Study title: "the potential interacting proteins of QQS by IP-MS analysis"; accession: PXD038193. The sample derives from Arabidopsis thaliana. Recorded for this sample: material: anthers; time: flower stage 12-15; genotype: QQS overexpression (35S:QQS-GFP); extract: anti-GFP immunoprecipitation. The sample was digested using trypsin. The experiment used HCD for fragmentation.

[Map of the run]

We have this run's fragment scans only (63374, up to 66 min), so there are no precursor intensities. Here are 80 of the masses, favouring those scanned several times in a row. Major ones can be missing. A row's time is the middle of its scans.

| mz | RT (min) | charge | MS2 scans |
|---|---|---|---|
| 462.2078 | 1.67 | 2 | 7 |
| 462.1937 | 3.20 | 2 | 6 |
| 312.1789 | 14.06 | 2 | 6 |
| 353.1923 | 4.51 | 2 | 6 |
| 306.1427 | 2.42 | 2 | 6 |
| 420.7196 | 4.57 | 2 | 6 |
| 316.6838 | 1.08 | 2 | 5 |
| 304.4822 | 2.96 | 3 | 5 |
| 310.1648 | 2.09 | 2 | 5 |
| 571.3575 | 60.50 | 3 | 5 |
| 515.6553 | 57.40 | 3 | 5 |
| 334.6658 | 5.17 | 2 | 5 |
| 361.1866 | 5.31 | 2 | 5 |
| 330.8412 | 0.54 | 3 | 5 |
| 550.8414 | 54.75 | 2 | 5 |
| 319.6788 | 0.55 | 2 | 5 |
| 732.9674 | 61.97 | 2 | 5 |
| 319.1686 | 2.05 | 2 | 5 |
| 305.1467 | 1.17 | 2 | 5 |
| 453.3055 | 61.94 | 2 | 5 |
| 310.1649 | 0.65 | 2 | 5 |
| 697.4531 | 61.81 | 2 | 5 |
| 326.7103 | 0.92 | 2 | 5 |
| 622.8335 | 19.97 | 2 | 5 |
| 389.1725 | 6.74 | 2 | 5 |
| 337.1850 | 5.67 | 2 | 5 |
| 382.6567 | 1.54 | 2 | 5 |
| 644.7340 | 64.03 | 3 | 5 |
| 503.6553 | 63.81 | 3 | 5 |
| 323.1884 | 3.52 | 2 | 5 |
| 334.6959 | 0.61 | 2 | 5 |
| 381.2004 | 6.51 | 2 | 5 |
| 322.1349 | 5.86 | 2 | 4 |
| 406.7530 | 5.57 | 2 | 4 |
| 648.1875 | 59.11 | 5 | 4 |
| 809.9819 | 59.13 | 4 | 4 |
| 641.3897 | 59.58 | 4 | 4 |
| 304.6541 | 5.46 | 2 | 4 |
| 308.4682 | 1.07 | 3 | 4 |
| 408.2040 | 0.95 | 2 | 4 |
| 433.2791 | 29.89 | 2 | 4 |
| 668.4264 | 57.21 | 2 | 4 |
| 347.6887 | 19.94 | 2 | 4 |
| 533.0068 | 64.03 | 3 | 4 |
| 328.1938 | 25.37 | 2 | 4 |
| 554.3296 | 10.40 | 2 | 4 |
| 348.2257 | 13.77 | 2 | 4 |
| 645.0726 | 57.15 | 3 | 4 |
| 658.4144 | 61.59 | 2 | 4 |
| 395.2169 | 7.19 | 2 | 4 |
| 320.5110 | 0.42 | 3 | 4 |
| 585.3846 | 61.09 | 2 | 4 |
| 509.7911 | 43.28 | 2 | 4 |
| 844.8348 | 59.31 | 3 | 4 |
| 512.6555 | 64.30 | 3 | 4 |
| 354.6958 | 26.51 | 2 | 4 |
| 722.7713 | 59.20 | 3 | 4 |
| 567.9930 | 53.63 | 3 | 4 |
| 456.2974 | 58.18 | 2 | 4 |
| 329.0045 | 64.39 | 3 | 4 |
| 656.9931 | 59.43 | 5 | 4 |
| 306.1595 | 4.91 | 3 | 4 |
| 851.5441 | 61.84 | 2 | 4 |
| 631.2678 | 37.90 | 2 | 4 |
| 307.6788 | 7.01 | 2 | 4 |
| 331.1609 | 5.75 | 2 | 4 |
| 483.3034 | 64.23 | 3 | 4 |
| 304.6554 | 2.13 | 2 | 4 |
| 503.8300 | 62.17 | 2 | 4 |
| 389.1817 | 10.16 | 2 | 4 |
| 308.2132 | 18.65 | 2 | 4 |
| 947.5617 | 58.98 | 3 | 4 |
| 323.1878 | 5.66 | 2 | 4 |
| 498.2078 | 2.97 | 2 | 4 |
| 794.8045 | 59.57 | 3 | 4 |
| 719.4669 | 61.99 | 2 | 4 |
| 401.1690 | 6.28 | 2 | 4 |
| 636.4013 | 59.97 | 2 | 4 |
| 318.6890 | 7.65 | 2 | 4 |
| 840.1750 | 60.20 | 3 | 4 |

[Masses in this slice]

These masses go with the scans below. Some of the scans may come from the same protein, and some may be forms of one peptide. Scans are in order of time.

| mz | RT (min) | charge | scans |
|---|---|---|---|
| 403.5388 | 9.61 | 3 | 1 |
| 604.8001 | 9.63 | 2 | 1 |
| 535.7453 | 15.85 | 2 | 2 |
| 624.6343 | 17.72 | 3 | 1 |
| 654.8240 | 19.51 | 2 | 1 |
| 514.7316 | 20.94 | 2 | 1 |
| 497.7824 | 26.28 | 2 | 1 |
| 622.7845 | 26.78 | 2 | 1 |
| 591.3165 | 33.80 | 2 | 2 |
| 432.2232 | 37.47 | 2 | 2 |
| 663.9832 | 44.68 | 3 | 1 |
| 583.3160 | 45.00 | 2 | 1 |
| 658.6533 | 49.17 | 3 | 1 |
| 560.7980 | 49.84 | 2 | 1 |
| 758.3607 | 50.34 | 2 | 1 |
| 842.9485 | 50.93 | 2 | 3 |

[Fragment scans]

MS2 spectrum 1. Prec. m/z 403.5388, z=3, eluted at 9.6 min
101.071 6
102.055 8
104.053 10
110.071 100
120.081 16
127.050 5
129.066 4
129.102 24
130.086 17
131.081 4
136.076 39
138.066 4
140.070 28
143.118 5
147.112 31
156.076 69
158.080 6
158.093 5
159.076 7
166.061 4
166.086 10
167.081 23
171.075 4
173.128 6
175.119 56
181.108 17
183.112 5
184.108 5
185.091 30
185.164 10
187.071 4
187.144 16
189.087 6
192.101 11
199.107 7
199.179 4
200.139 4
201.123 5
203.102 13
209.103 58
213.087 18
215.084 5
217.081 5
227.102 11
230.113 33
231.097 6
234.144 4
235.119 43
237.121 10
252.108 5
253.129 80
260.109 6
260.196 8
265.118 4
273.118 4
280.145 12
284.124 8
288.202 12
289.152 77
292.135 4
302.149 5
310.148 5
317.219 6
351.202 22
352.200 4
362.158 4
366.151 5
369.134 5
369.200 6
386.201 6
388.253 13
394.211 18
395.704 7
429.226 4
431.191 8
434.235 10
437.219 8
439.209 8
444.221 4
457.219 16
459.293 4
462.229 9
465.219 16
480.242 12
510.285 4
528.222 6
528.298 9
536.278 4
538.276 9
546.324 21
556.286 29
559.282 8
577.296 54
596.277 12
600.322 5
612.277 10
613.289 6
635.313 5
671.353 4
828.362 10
What it could be:
1. AHVEVNPESAR | 0.99
Marked peaks: 175.119: y(1); 462.229: y(4); 559.282: y(5); 280.145: y(5)^2; 209.103: b(2); 536.278: b(5); 158.093: y(1)-17; 444.221: y(4)-18; 181.108: a(2); 102.055: imm E; 110.071: imm H

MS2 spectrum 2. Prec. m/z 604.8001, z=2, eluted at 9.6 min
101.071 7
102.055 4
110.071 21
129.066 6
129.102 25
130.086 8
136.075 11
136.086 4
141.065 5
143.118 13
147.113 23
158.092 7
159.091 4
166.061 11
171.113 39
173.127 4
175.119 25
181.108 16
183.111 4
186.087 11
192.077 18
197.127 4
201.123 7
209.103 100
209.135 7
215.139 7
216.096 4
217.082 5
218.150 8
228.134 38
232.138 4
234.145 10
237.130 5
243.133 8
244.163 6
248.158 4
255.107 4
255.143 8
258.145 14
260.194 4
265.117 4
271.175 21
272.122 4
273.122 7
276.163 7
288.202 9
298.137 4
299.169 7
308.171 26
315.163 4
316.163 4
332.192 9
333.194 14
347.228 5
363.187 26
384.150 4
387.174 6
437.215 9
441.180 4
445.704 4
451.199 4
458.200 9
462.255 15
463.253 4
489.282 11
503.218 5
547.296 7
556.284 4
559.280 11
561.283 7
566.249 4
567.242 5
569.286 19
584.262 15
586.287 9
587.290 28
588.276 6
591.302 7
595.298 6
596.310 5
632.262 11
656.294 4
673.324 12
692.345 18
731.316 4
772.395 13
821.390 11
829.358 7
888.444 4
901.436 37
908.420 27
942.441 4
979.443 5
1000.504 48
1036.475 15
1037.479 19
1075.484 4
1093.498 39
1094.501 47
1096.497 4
Same neutral mass as scan 1, at another charge and at about the same time. Shared peaks include scan 1's b(2), y(1) and y(5).
What it could be:
1. AHVEVNPESAR | 0.90
Marked peaks: 175.119: y(1); 559.280: y(5); 673.324: y(6); 772.395: y(7); 901.436: y(8); 1000.504: y(9); 569.286: y(10)^2; 209.103: b(2); 308.171: b(3); 437.215: b(4); 158.092: y(1)-17; 316.163: y(3)-17; 656.294: y(6)-17; 181.108: a(2); 102.055: imm E; 110.071: imm H

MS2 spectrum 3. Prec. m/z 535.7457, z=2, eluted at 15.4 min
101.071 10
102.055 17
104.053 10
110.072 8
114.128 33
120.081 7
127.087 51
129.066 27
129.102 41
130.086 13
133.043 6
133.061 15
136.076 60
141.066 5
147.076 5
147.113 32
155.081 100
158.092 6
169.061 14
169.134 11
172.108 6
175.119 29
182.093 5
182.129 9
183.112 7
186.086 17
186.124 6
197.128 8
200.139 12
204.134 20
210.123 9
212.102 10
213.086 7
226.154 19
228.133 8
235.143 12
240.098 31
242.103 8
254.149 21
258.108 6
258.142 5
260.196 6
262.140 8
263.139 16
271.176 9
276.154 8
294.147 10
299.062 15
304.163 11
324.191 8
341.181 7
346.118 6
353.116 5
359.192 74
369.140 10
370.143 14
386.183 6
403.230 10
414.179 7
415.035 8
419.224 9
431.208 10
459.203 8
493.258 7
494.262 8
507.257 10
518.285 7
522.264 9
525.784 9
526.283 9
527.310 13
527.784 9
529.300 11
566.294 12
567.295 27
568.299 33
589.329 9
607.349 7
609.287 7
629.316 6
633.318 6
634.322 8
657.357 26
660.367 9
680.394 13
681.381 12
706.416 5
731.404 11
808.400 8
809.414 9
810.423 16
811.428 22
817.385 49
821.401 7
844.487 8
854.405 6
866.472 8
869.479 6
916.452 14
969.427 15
What it could be:
1. GQEFSDIM(+15.99)K | 0.90
Marked peaks: 147.113: y(1); 294.147: y(2); 522.264: y(4); 609.287: y(5); 186.086: b(2); 129.102: y(1)-18; 130.086: y(1)-17; 821.401: y(7)-64; 169.061: b(2)-17; 158.092: a(2); 101.071: imm Q; 102.055: imm E; 104.053: imm M; 120.081: imm F
Likely interfering peptide: QVIAAAVASNK, charge 2, m/z 536.31; its peaks: 228.133: b(2); 419.224: y(4); 589.329: y(6); 660.367: y(7); 731.404: y(8); 844.487: y(9)

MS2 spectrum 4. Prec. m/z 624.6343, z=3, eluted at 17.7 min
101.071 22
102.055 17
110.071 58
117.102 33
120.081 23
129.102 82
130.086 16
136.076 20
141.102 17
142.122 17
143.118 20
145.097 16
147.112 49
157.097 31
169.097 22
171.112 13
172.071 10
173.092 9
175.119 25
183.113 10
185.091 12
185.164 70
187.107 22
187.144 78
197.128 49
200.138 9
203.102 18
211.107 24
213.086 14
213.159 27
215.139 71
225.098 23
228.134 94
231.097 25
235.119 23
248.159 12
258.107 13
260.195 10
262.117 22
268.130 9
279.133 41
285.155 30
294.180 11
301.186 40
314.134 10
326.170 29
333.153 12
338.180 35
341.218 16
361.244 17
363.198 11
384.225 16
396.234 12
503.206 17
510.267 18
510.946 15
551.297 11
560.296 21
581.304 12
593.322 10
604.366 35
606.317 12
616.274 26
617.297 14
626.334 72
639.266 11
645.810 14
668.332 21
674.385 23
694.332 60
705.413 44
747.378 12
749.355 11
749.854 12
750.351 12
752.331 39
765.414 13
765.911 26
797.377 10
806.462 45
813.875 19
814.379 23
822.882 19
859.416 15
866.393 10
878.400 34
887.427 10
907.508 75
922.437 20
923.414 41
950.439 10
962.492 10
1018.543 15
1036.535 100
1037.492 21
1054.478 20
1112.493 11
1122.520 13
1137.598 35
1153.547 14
What it could be:
1. VQEQPHVEQESAFSTR | 0.99
Marked peaks: 175.119: y(1); 363.198: y(3); 510.267: y(4); 581.304: y(5); 668.332: y(6); 797.377: y(7); 1054.478: y(9); 1153.547: y(10); 645.810: y(11)^2; 694.332: y(12)^2; 822.882: y(14)^2; 228.134: b(2); 749.355: y(13)-18^2; 749.854: y(13)-17^2; 813.875: y(14)-18^2; 878.400: y(15)-17^2; 211.107: b(2)-17; 200.138: a(2); 101.071: imm Q; 102.055: imm E; 110.071: imm H; 120.081: imm F; 750.351: y(13)-17^2 M+1; 814.379: y(14)-18^2 M+1

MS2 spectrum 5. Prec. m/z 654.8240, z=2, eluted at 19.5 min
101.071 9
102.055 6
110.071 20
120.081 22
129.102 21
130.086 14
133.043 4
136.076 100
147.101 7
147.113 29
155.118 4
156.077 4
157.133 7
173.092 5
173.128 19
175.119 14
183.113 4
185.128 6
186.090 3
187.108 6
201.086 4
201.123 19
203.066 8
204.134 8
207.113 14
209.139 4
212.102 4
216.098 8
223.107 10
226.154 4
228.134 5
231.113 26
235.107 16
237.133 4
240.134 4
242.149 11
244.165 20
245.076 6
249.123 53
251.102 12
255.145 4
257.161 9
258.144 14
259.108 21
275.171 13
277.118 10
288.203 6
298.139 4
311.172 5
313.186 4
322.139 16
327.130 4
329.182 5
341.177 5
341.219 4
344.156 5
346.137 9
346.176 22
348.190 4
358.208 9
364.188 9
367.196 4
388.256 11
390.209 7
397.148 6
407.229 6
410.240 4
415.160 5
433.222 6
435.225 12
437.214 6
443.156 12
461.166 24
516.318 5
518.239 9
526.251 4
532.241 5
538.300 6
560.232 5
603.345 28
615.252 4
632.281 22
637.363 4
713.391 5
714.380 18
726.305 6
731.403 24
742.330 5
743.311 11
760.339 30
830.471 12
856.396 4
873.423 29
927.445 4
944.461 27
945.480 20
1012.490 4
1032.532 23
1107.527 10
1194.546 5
What it could be:
1. EFSDVQSQIQK | 0.99
Marked peaks: 147.113: y(1); 275.171: y(2); 388.256: y(3); 516.318: y(4); 603.345: y(5); 731.403: y(6); 830.471: y(7); 1032.532: y(9); 277.118: b(2); 129.102: y(1)-18; 130.086: y(1)-17; 257.161: y(2)-18; 258.144: y(2)-17; 713.391: y(6)-18; 714.380: y(6)-17; 407.229: y(7)-17^2; 259.108: b(2)-18; 346.137: b(3)-18; 461.166: b(4)-18; 560.232: b(5)-18; 102.055: a(1); 249.123: a(2); 311.172: int(SQI-18); 329.182: int(SQI); 344.156: int(QSQ); 101.071: imm Q; 120.081: imm F
Likely interfering peptide: LSYALQNC(+57.02)NPK, charge 2, m/z 654.32; its peaks: 201.123: b(2); 244.165: y(2); 358.208: y(3); 364.188: b(3); 435.225: b(4); 518.239: y(4); 632.281: y(5); 760.339: y(6); 873.423: y(7); 944.461: y(8); 1107.527: y(9)

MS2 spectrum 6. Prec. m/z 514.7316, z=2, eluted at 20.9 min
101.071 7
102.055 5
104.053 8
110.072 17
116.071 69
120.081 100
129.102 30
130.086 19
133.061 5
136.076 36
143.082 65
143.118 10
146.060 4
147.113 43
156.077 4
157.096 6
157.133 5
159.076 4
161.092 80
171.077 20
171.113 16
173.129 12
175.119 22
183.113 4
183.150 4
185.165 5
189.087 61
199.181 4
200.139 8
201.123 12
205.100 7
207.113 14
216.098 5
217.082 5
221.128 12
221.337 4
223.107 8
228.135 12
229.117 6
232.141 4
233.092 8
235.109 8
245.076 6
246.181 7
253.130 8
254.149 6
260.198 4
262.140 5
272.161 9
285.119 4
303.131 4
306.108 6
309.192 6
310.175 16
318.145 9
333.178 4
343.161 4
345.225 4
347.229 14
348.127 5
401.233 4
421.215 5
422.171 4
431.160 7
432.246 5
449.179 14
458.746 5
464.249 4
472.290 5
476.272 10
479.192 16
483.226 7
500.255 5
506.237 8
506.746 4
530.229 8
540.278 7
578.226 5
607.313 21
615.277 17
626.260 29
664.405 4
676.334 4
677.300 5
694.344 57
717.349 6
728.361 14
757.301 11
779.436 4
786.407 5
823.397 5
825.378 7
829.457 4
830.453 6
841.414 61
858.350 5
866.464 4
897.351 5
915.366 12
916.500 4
What it could be:
1. LGTMFGC(+57.02)DK | 0.99
Marked peaks: 147.113: y(1); 262.140: y(2); 422.171: y(3); 479.192: y(4); 626.260: y(5); 757.301: y(6); 858.350: y(7); 915.366: y(8); 171.113: b(2); 272.161: b(3); 129.102: y(1)-18; 130.086: y(1)-17; 449.179: y(8)-18^2; 254.149: b(3)-18; 143.118: a(2); 104.053: imm M; 120.081: imm F

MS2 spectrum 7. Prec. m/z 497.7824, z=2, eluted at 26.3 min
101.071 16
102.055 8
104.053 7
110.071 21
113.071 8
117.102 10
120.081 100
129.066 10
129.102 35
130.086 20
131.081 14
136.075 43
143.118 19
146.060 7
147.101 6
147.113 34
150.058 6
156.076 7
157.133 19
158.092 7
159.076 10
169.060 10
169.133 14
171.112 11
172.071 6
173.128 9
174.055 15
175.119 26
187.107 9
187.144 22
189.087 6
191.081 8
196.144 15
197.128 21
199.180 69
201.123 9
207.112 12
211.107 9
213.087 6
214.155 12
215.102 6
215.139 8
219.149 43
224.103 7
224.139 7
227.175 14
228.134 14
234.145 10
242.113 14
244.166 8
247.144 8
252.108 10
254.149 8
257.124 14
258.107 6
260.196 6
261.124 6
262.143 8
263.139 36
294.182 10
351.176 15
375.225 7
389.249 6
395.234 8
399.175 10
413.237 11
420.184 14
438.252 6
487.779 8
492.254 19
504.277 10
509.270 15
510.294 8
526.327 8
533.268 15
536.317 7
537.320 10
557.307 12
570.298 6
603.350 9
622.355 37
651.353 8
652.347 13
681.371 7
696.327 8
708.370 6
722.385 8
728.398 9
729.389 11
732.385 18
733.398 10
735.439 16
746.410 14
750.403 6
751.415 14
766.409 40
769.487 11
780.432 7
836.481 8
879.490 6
What it could be:
1. ASTIINTFK | 0.99
Marked peaks: 147.113: y(1); 294.182: y(2); 509.270: y(4); 622.355: y(5); 735.439: y(6); 836.481: y(7); 159.076: b(2); 129.102: y(1)-18; 130.086: y(1)-17; 242.113: b(3)-18; 131.081: a(2); 120.081: imm F

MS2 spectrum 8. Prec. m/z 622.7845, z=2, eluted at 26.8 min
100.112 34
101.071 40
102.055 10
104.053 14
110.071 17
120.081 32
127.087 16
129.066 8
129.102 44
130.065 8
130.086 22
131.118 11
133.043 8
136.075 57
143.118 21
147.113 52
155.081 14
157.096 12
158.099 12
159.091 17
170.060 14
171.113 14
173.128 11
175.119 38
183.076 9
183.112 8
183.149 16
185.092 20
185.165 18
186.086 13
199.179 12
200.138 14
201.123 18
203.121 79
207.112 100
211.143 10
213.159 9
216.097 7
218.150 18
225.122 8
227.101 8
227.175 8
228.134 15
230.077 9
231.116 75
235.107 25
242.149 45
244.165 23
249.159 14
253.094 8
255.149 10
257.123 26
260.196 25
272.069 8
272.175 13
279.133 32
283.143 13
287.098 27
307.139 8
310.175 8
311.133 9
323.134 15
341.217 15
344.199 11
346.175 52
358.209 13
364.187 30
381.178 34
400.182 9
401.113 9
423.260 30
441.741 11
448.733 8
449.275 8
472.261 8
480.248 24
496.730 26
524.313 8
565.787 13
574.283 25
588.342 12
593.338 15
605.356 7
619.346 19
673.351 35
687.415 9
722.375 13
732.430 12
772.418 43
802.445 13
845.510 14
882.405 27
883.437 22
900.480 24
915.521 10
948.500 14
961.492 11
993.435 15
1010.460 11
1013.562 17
What it could be: unassigned
Seems to contain ions of: MVIQVVSENPK, charge 2, m/z 622.34; its peaks: 147.113: y(1); 231.116: b(2); 244.165: y(2); 344.199: b(3); 358.209: y(3); 472.261: b(4); 574.283: y(5); 673.351: y(6); 772.418: y(7); 900.480: y(8); 1013.562: y(9)

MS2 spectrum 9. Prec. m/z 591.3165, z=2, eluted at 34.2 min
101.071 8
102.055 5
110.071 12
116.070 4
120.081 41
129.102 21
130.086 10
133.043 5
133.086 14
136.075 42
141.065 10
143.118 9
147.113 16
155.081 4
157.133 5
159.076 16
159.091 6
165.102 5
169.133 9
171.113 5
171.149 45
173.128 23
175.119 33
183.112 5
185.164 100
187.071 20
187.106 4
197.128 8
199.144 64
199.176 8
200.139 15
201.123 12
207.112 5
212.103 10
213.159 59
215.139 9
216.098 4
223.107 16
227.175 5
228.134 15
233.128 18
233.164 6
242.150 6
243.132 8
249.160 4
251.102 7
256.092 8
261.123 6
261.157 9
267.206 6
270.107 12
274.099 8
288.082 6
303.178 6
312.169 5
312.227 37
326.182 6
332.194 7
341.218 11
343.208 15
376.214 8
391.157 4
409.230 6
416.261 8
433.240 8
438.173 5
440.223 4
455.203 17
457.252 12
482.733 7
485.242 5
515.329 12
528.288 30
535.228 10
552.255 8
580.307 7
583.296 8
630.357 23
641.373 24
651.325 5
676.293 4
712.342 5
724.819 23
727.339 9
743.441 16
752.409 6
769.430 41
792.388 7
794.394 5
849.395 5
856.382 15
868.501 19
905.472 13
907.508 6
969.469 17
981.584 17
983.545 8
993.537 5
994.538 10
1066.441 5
What it could be:
1. VLLEM(+15.99)FTANK | 0.99
Marked peaks: 147.113: y(1); 261.157: y(2); 332.194: y(3); 433.240: y(4); 580.307: y(5); 727.339: y(6); 856.382: y(7); 969.469: y(8); 485.242: y(8)^2; 213.159: b(2); 129.102: y(1)-18; 130.086: y(1)-17; 792.388: y(7)-64; 905.472: y(8)-64; 185.164: a(2); 102.055: imm E; 120.081: imm F
Likely interfering peptide: VVLVQIANPAR, charge 2, m/z 590.36; its peaks: 175.119: y(1); 199.144: b(2); 312.227: b(3); 343.208: y(3); 457.252: y(4); 528.288: y(5); 641.373: y(6); 769.430: y(7); 868.501: y(8); 981.584: y(9)

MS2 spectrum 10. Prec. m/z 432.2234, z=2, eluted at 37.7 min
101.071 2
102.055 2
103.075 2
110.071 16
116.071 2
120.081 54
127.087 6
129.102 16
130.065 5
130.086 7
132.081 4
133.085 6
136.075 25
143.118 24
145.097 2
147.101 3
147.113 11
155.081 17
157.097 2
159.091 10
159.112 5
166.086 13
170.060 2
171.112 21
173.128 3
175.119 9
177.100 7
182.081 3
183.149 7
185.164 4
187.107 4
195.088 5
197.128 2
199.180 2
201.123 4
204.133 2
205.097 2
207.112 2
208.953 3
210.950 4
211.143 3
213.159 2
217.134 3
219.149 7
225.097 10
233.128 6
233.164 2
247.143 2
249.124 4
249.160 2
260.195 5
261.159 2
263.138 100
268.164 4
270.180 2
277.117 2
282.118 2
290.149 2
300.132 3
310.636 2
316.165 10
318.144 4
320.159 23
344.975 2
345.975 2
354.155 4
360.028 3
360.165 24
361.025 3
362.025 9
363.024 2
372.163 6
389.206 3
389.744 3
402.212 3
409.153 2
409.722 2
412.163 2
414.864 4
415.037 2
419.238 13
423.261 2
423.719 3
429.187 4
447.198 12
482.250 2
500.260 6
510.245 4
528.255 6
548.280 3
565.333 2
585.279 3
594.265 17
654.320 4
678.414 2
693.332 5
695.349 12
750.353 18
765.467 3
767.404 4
What it could be:
1. LGVFSHGF | 0.99
Marked peaks: 166.086: y(1); 360.165: y(3); 447.198: y(4); 594.265: y(5); 693.332: y(6); 750.353: y(7); 171.112: b(2); 270.180: b(3); 205.097: y(2)-18; 429.187: y(4)-18; 143.118: a(2); 282.118: int(SHG); 354.155: int(FSH-18); 372.163: int(FSH); 110.071: imm H; 120.081: imm F

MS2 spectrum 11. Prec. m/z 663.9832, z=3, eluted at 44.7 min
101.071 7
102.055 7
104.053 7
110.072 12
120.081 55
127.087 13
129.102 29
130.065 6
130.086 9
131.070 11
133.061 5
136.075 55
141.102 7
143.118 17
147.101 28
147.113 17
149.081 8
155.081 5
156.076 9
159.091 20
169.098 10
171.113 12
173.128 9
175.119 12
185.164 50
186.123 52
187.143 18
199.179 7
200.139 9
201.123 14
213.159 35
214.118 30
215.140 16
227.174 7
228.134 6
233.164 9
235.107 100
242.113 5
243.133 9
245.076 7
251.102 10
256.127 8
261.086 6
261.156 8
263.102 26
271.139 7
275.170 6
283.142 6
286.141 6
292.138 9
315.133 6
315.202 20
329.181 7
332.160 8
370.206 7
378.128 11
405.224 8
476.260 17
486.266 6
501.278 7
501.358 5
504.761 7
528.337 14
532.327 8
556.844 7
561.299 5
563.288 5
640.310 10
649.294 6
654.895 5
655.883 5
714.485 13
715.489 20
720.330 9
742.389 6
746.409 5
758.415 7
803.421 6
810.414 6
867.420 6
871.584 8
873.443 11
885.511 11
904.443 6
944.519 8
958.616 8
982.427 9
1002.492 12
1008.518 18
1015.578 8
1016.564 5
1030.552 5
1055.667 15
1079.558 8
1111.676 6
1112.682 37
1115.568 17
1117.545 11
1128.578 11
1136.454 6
What it could be:
1. DFDEPGHLAPTGLFM(+15.99)AGAK | 0.99
Marked peaks: 147.113: y(1); 275.170: y(3); 640.310: y(6); 810.414: y(8); 1008.518: y(10); 504.761: y(10)^2; 1079.558: y(11); 742.389: y(15)^2; 263.102: b(2); 378.128: b(3); 982.427: b(9); 129.102: y(1)-18; 130.086: y(1)-17; 200.139: y(2)-18; 201.123: y(2)-17; 329.181: y(4)-17; 944.519: y(10)-64; 235.107: a(2); 256.127: int(PTG); 292.138: int(PGH); 405.224: int(PGHL); 476.260: int(PGHLA); 102.055: imm E; 104.053: imm M; 110.072: imm H; 120.081: imm F

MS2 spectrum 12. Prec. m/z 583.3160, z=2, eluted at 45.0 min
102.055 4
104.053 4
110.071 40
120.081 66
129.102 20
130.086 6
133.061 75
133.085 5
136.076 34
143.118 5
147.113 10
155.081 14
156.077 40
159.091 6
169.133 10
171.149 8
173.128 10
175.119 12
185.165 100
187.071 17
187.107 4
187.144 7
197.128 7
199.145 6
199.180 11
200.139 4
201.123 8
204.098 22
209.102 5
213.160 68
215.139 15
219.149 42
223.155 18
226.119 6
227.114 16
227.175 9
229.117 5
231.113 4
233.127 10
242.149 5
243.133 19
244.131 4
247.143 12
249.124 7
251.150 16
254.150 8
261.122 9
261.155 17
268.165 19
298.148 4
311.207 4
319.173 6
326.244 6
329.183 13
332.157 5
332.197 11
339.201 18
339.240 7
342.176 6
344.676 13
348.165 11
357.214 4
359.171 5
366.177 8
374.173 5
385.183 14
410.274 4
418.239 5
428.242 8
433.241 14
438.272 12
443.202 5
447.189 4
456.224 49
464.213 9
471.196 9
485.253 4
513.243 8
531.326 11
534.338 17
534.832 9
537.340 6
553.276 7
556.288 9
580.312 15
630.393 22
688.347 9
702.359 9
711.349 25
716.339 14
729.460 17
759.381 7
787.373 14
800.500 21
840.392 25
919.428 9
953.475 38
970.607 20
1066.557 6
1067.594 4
Compared with scan 9, the neutral mass is about 16.00 Da lighter. Recurring here: scan 9's b(2), y(1), y(2), y(3), y(4) and y(5). Moved by the same mass: that scan's y(6) to 711.349, y(7) to 840.392, y(8) to 953.475.
What it could be:
1. VLLEMFTANK | 0.99
Marked peaks: 147.113: y(1); 261.155: y(2); 332.197: y(3); 433.241: y(4); 580.312: y(5); 711.349: y(6); 840.392: y(7); 953.475: y(8); 1066.557: y(9); 213.160: b(2); 326.244: b(3); 129.102: y(1)-18; 130.086: y(1)-17; 244.131: y(2)-17; 185.165: a(2); 374.173: int(LEM); 102.055: imm E; 104.053: imm M; 120.081: imm F
Likely interfering peptide: VPGLAVVIVGSR, charge 2, m/z 583.87; its peaks: 175.119: y(1); 197.128: b(2); 254.150: b(3); 319.173: y(3); 418.239: y(4); 438.272: b(5); 531.326: y(5); 537.340: b(6); 630.393: y(6); 729.460: y(7); 800.500: y(8); 970.607: y(10)

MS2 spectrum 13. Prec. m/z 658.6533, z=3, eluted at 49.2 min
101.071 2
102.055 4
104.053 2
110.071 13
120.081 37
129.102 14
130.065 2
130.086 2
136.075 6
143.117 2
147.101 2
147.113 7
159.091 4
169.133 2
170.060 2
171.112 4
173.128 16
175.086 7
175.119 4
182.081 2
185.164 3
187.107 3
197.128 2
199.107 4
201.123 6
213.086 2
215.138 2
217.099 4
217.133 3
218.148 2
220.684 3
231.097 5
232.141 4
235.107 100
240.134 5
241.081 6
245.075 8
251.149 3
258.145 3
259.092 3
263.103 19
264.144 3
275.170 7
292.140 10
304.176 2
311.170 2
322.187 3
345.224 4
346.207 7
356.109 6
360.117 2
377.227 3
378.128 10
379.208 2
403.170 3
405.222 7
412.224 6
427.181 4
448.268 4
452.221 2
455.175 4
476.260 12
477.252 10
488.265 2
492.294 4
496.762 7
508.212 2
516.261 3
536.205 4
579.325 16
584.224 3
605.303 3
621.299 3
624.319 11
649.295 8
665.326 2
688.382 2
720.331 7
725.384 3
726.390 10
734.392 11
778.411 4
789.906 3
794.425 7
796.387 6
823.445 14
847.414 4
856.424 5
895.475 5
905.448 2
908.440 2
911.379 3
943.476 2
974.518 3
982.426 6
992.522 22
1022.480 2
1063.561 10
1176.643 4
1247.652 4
Against scan 11, this peptide measures about 15.99 Da lighter. The peaks in common include that scan's b(2), b(3), b(9), y(1) and y(3). Moved by the same mass, divided by the ion's charge: scan 11's y(6) to 624.319, y(8) to 794.425, y(10) to 992.522, y(10)^2 to 496.762, y(11) to 1063.561.
What it could be:
1. DFDEPGHLAPTGLFMAGAK | 0.99
Marked peaks: 147.113: y(1); 218.148: y(2); 275.170: y(3); 346.207: y(4); 477.252: y(5); 624.319: y(6); 794.425: y(8); 895.475: y(9); 992.522: y(10); 496.762: y(10)^2; 1063.561: y(11); 1176.643: y(12); 734.392: y(15)^2; 856.424: y(17)^2; 263.103: b(2); 378.128: b(3); 911.379: b(8); 982.426: b(9); 129.102: y(1)-18; 130.086: y(1)-17; 201.123: y(2)-17; 258.145: y(3)-17; 974.518: y(10)-18; 725.384: y(15)-18^2; 789.906: y(16)-18^2; 847.414: y(17)-18^2; 360.117: b(3)-18; 235.107: a(2); 143.117: int(GL-28); 171.112: int(GL); 199.107: int(PT); 245.075: int(DE); 251.149: int(HL); 292.140: int(PGH); 322.187: int(HLA); 379.208: int(GHLA); 405.222: int(PGHL); 476.260: int(PGHLA); 102.055: imm E; 104.053: imm M; 110.071: imm H; 120.081: imm F

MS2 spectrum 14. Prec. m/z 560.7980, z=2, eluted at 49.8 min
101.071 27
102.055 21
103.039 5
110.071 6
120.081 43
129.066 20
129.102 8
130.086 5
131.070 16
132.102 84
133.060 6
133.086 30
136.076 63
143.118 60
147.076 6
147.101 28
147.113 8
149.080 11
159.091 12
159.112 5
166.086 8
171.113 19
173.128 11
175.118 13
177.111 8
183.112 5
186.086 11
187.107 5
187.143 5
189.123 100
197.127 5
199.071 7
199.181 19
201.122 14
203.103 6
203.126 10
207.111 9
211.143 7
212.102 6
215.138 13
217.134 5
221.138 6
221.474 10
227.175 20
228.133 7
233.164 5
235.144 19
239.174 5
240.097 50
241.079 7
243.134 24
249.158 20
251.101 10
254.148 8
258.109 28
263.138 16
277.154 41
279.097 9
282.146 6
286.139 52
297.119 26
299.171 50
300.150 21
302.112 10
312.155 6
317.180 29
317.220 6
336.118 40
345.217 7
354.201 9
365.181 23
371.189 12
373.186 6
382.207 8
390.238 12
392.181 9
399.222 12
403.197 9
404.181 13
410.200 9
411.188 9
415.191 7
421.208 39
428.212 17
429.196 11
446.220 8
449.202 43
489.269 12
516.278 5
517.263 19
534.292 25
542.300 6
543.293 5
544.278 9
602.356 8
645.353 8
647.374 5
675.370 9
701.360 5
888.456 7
What it could be:
1. LGDYLLEQGL | 0.75
2. LGDYLIEQGL | 0.25
Marked peaks (top candidate): 132.102: y(1); 189.123: y(2); 317.180: y(3); 446.220: y(4); 171.113: b(2); 286.139: b(3); 449.202: b(4); 675.370: b(6); 299.171: y(3)-18; 428.212: y(4)-18; 429.196: y(4)-17; 544.278: b(5)-18; 143.118: a(2); 421.208: a(4); 647.374: a(6); 336.118: int(GDY); 371.189: int(LEQ); 390.238: int(YLL); 392.181: int(DYL); 101.071: imm Q; 102.055: imm E; 136.076: imm Y

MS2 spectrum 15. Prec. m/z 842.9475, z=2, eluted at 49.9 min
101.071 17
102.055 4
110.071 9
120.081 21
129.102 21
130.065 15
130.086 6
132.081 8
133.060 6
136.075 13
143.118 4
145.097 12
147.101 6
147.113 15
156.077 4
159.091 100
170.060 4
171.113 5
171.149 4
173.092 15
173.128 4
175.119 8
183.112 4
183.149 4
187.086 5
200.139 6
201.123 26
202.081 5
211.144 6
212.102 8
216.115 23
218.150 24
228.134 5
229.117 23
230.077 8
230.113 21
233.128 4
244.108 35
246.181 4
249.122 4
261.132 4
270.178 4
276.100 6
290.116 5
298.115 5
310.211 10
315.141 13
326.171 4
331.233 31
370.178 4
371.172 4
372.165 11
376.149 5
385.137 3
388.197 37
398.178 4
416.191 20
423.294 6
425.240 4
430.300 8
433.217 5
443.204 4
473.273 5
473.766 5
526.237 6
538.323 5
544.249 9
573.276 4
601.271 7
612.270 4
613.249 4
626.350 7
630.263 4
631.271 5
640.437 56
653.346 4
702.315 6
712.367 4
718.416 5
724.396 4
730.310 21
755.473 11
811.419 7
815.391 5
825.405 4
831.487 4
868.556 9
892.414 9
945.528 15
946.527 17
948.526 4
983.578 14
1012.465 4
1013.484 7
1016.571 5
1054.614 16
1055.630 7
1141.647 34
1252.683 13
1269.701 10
What it could be:
1. TAGWQSADLDPLVIAK | 0.99
Marked peaks: 147.113: y(1); 218.150: y(2); 331.233: y(3); 430.300: y(4); 640.437: y(6); 755.473: y(7); 868.556: y(8); 983.578: y(9); 1054.614: y(10); 1141.647: y(11); 1269.701: y(12); 173.092: b(2); 230.113: b(3); 416.191: b(4); 544.249: b(5); 702.315: b(7); 129.102: y(1)-18; 130.086: y(1)-17; 200.139: y(2)-18; 201.123: y(2)-17; 1252.683: y(12)-17; 626.350: y(12)-18^2; 212.102: b(3)-18; 398.178: b(4)-18; 526.237: b(5)-18; 145.097: a(2); 388.197: a(4); 183.149: int(PL-28); 211.144: int(PL); 216.115: int(GW-28); 229.117: int(DL); 244.108: int(GW); 310.211: int(PLV); 326.171: int(LDP); 372.165: int(GWQ); 423.294: int(PLVI); 425.240: int(DPLV); 443.204: int(AGWQ); 101.071: imm Q; 159.091: imm W

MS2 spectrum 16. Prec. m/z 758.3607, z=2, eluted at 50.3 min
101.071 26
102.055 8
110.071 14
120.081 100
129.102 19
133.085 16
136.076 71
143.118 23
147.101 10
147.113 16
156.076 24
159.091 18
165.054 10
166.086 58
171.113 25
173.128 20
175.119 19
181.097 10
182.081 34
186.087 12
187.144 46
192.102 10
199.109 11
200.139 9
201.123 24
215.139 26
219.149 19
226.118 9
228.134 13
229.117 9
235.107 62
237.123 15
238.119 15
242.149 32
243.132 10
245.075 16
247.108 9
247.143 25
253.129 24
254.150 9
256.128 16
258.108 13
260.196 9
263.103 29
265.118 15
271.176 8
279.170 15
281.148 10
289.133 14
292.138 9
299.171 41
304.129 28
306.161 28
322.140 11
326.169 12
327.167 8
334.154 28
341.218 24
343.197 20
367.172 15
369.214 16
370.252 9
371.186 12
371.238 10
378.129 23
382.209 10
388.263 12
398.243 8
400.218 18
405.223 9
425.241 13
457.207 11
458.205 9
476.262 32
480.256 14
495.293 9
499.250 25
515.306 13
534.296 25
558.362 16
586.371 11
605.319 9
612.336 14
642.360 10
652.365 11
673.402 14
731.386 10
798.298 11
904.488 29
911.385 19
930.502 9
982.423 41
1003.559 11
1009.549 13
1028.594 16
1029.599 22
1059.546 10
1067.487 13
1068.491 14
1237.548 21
Compared with scan 13, this peptide measures about 458.23 Da lighter. Shared peaks include that scan's b(2), b(3), b(8) and b(9). Moved by the same mass: that scan's y(6) to 166.086 (y(1) here), y(10) to 534.296 (y(5) here).
What it could be:
1. DFDEPGHLAPTGLF | 0.99
Marked peaks: 166.086: y(1); 279.170: y(2); 534.296: y(5); 1009.549: y(10); 263.103: b(2); 378.129: b(3); 798.298: b(7); 911.385: b(8); 982.423: b(9); 1237.548: b(12); 235.107: a(2); 238.119: int(PTG-18); 256.128: int(PTG); 292.138: int(PGH); 327.167: int(APTG); 369.214: int(PTGL); 405.223: int(PGHL); 476.262: int(PGHLA); 102.055: imm E; 110.071: imm H; 120.081: imm F

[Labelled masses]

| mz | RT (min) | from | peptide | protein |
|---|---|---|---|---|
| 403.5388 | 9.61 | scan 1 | AHVEVNPESAR | MAP65-1 |
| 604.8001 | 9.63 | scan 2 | AHVEVNPESAR | MAP65-1 |
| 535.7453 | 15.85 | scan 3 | GQEFSDIM(+15.99)K | PRF4 |
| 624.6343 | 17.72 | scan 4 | VQEQPHVEQESAFSTR | MAP65-1 |
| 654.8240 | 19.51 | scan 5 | EFSDVQSQIQK | MAP65-1 |
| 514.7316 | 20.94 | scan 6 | LGTMFGC(+57.02)DK | POP2 |
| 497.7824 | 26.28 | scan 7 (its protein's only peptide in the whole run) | ASTIINTFK | RAP (rests on one peptide) |
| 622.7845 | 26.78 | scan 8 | unknown | - |
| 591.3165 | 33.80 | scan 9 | VLLEM(+15.99)FTANK | POP2 |
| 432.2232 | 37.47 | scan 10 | LGVFSHGF | POP2 |
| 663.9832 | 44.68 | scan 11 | DFDEPGHLAPTGLFM(+15.99)AGAK | PRF4 |
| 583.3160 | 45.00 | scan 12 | VLLEMFTANK | POP2 |
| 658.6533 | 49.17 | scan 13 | DFDEPGHLAPTGLFMAGAK | PRF4 |
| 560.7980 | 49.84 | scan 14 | LGDYLLEQGL (I or L uncertain) | PRF4 (or a close relative) |
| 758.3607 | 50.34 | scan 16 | DFDEPGHLAPTGLF | PRF4 |
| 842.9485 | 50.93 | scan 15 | TAGWQSADLDPLVIAK | POP2 |

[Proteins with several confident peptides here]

- Scans 1, 2, 4 and 5: 3 peptides of 65-kDa microtubule-associated protein 1 (MAP65-1, Q9FLP0). These scans cover residues 124-134, 332-342 and 486-501 of its 587 residues.
- Scans 3, 11, 13, 14 and 16: 4 peptides of Profilin-4 (PRF4, Q38904). These scans cover residues 47-74 and 125-134 of its 134 residues. 1 of the peptides could also come from a close relative.
- Scans 6, 9, 10, 12 and 15: 4 peptides of Gamma-aminobutyrate transaminase POP2, mitochondrial (POP2, Q94CE5). These scans cover residues 60-75, 139-148, 307-315 and 356-363 of its 504 residues.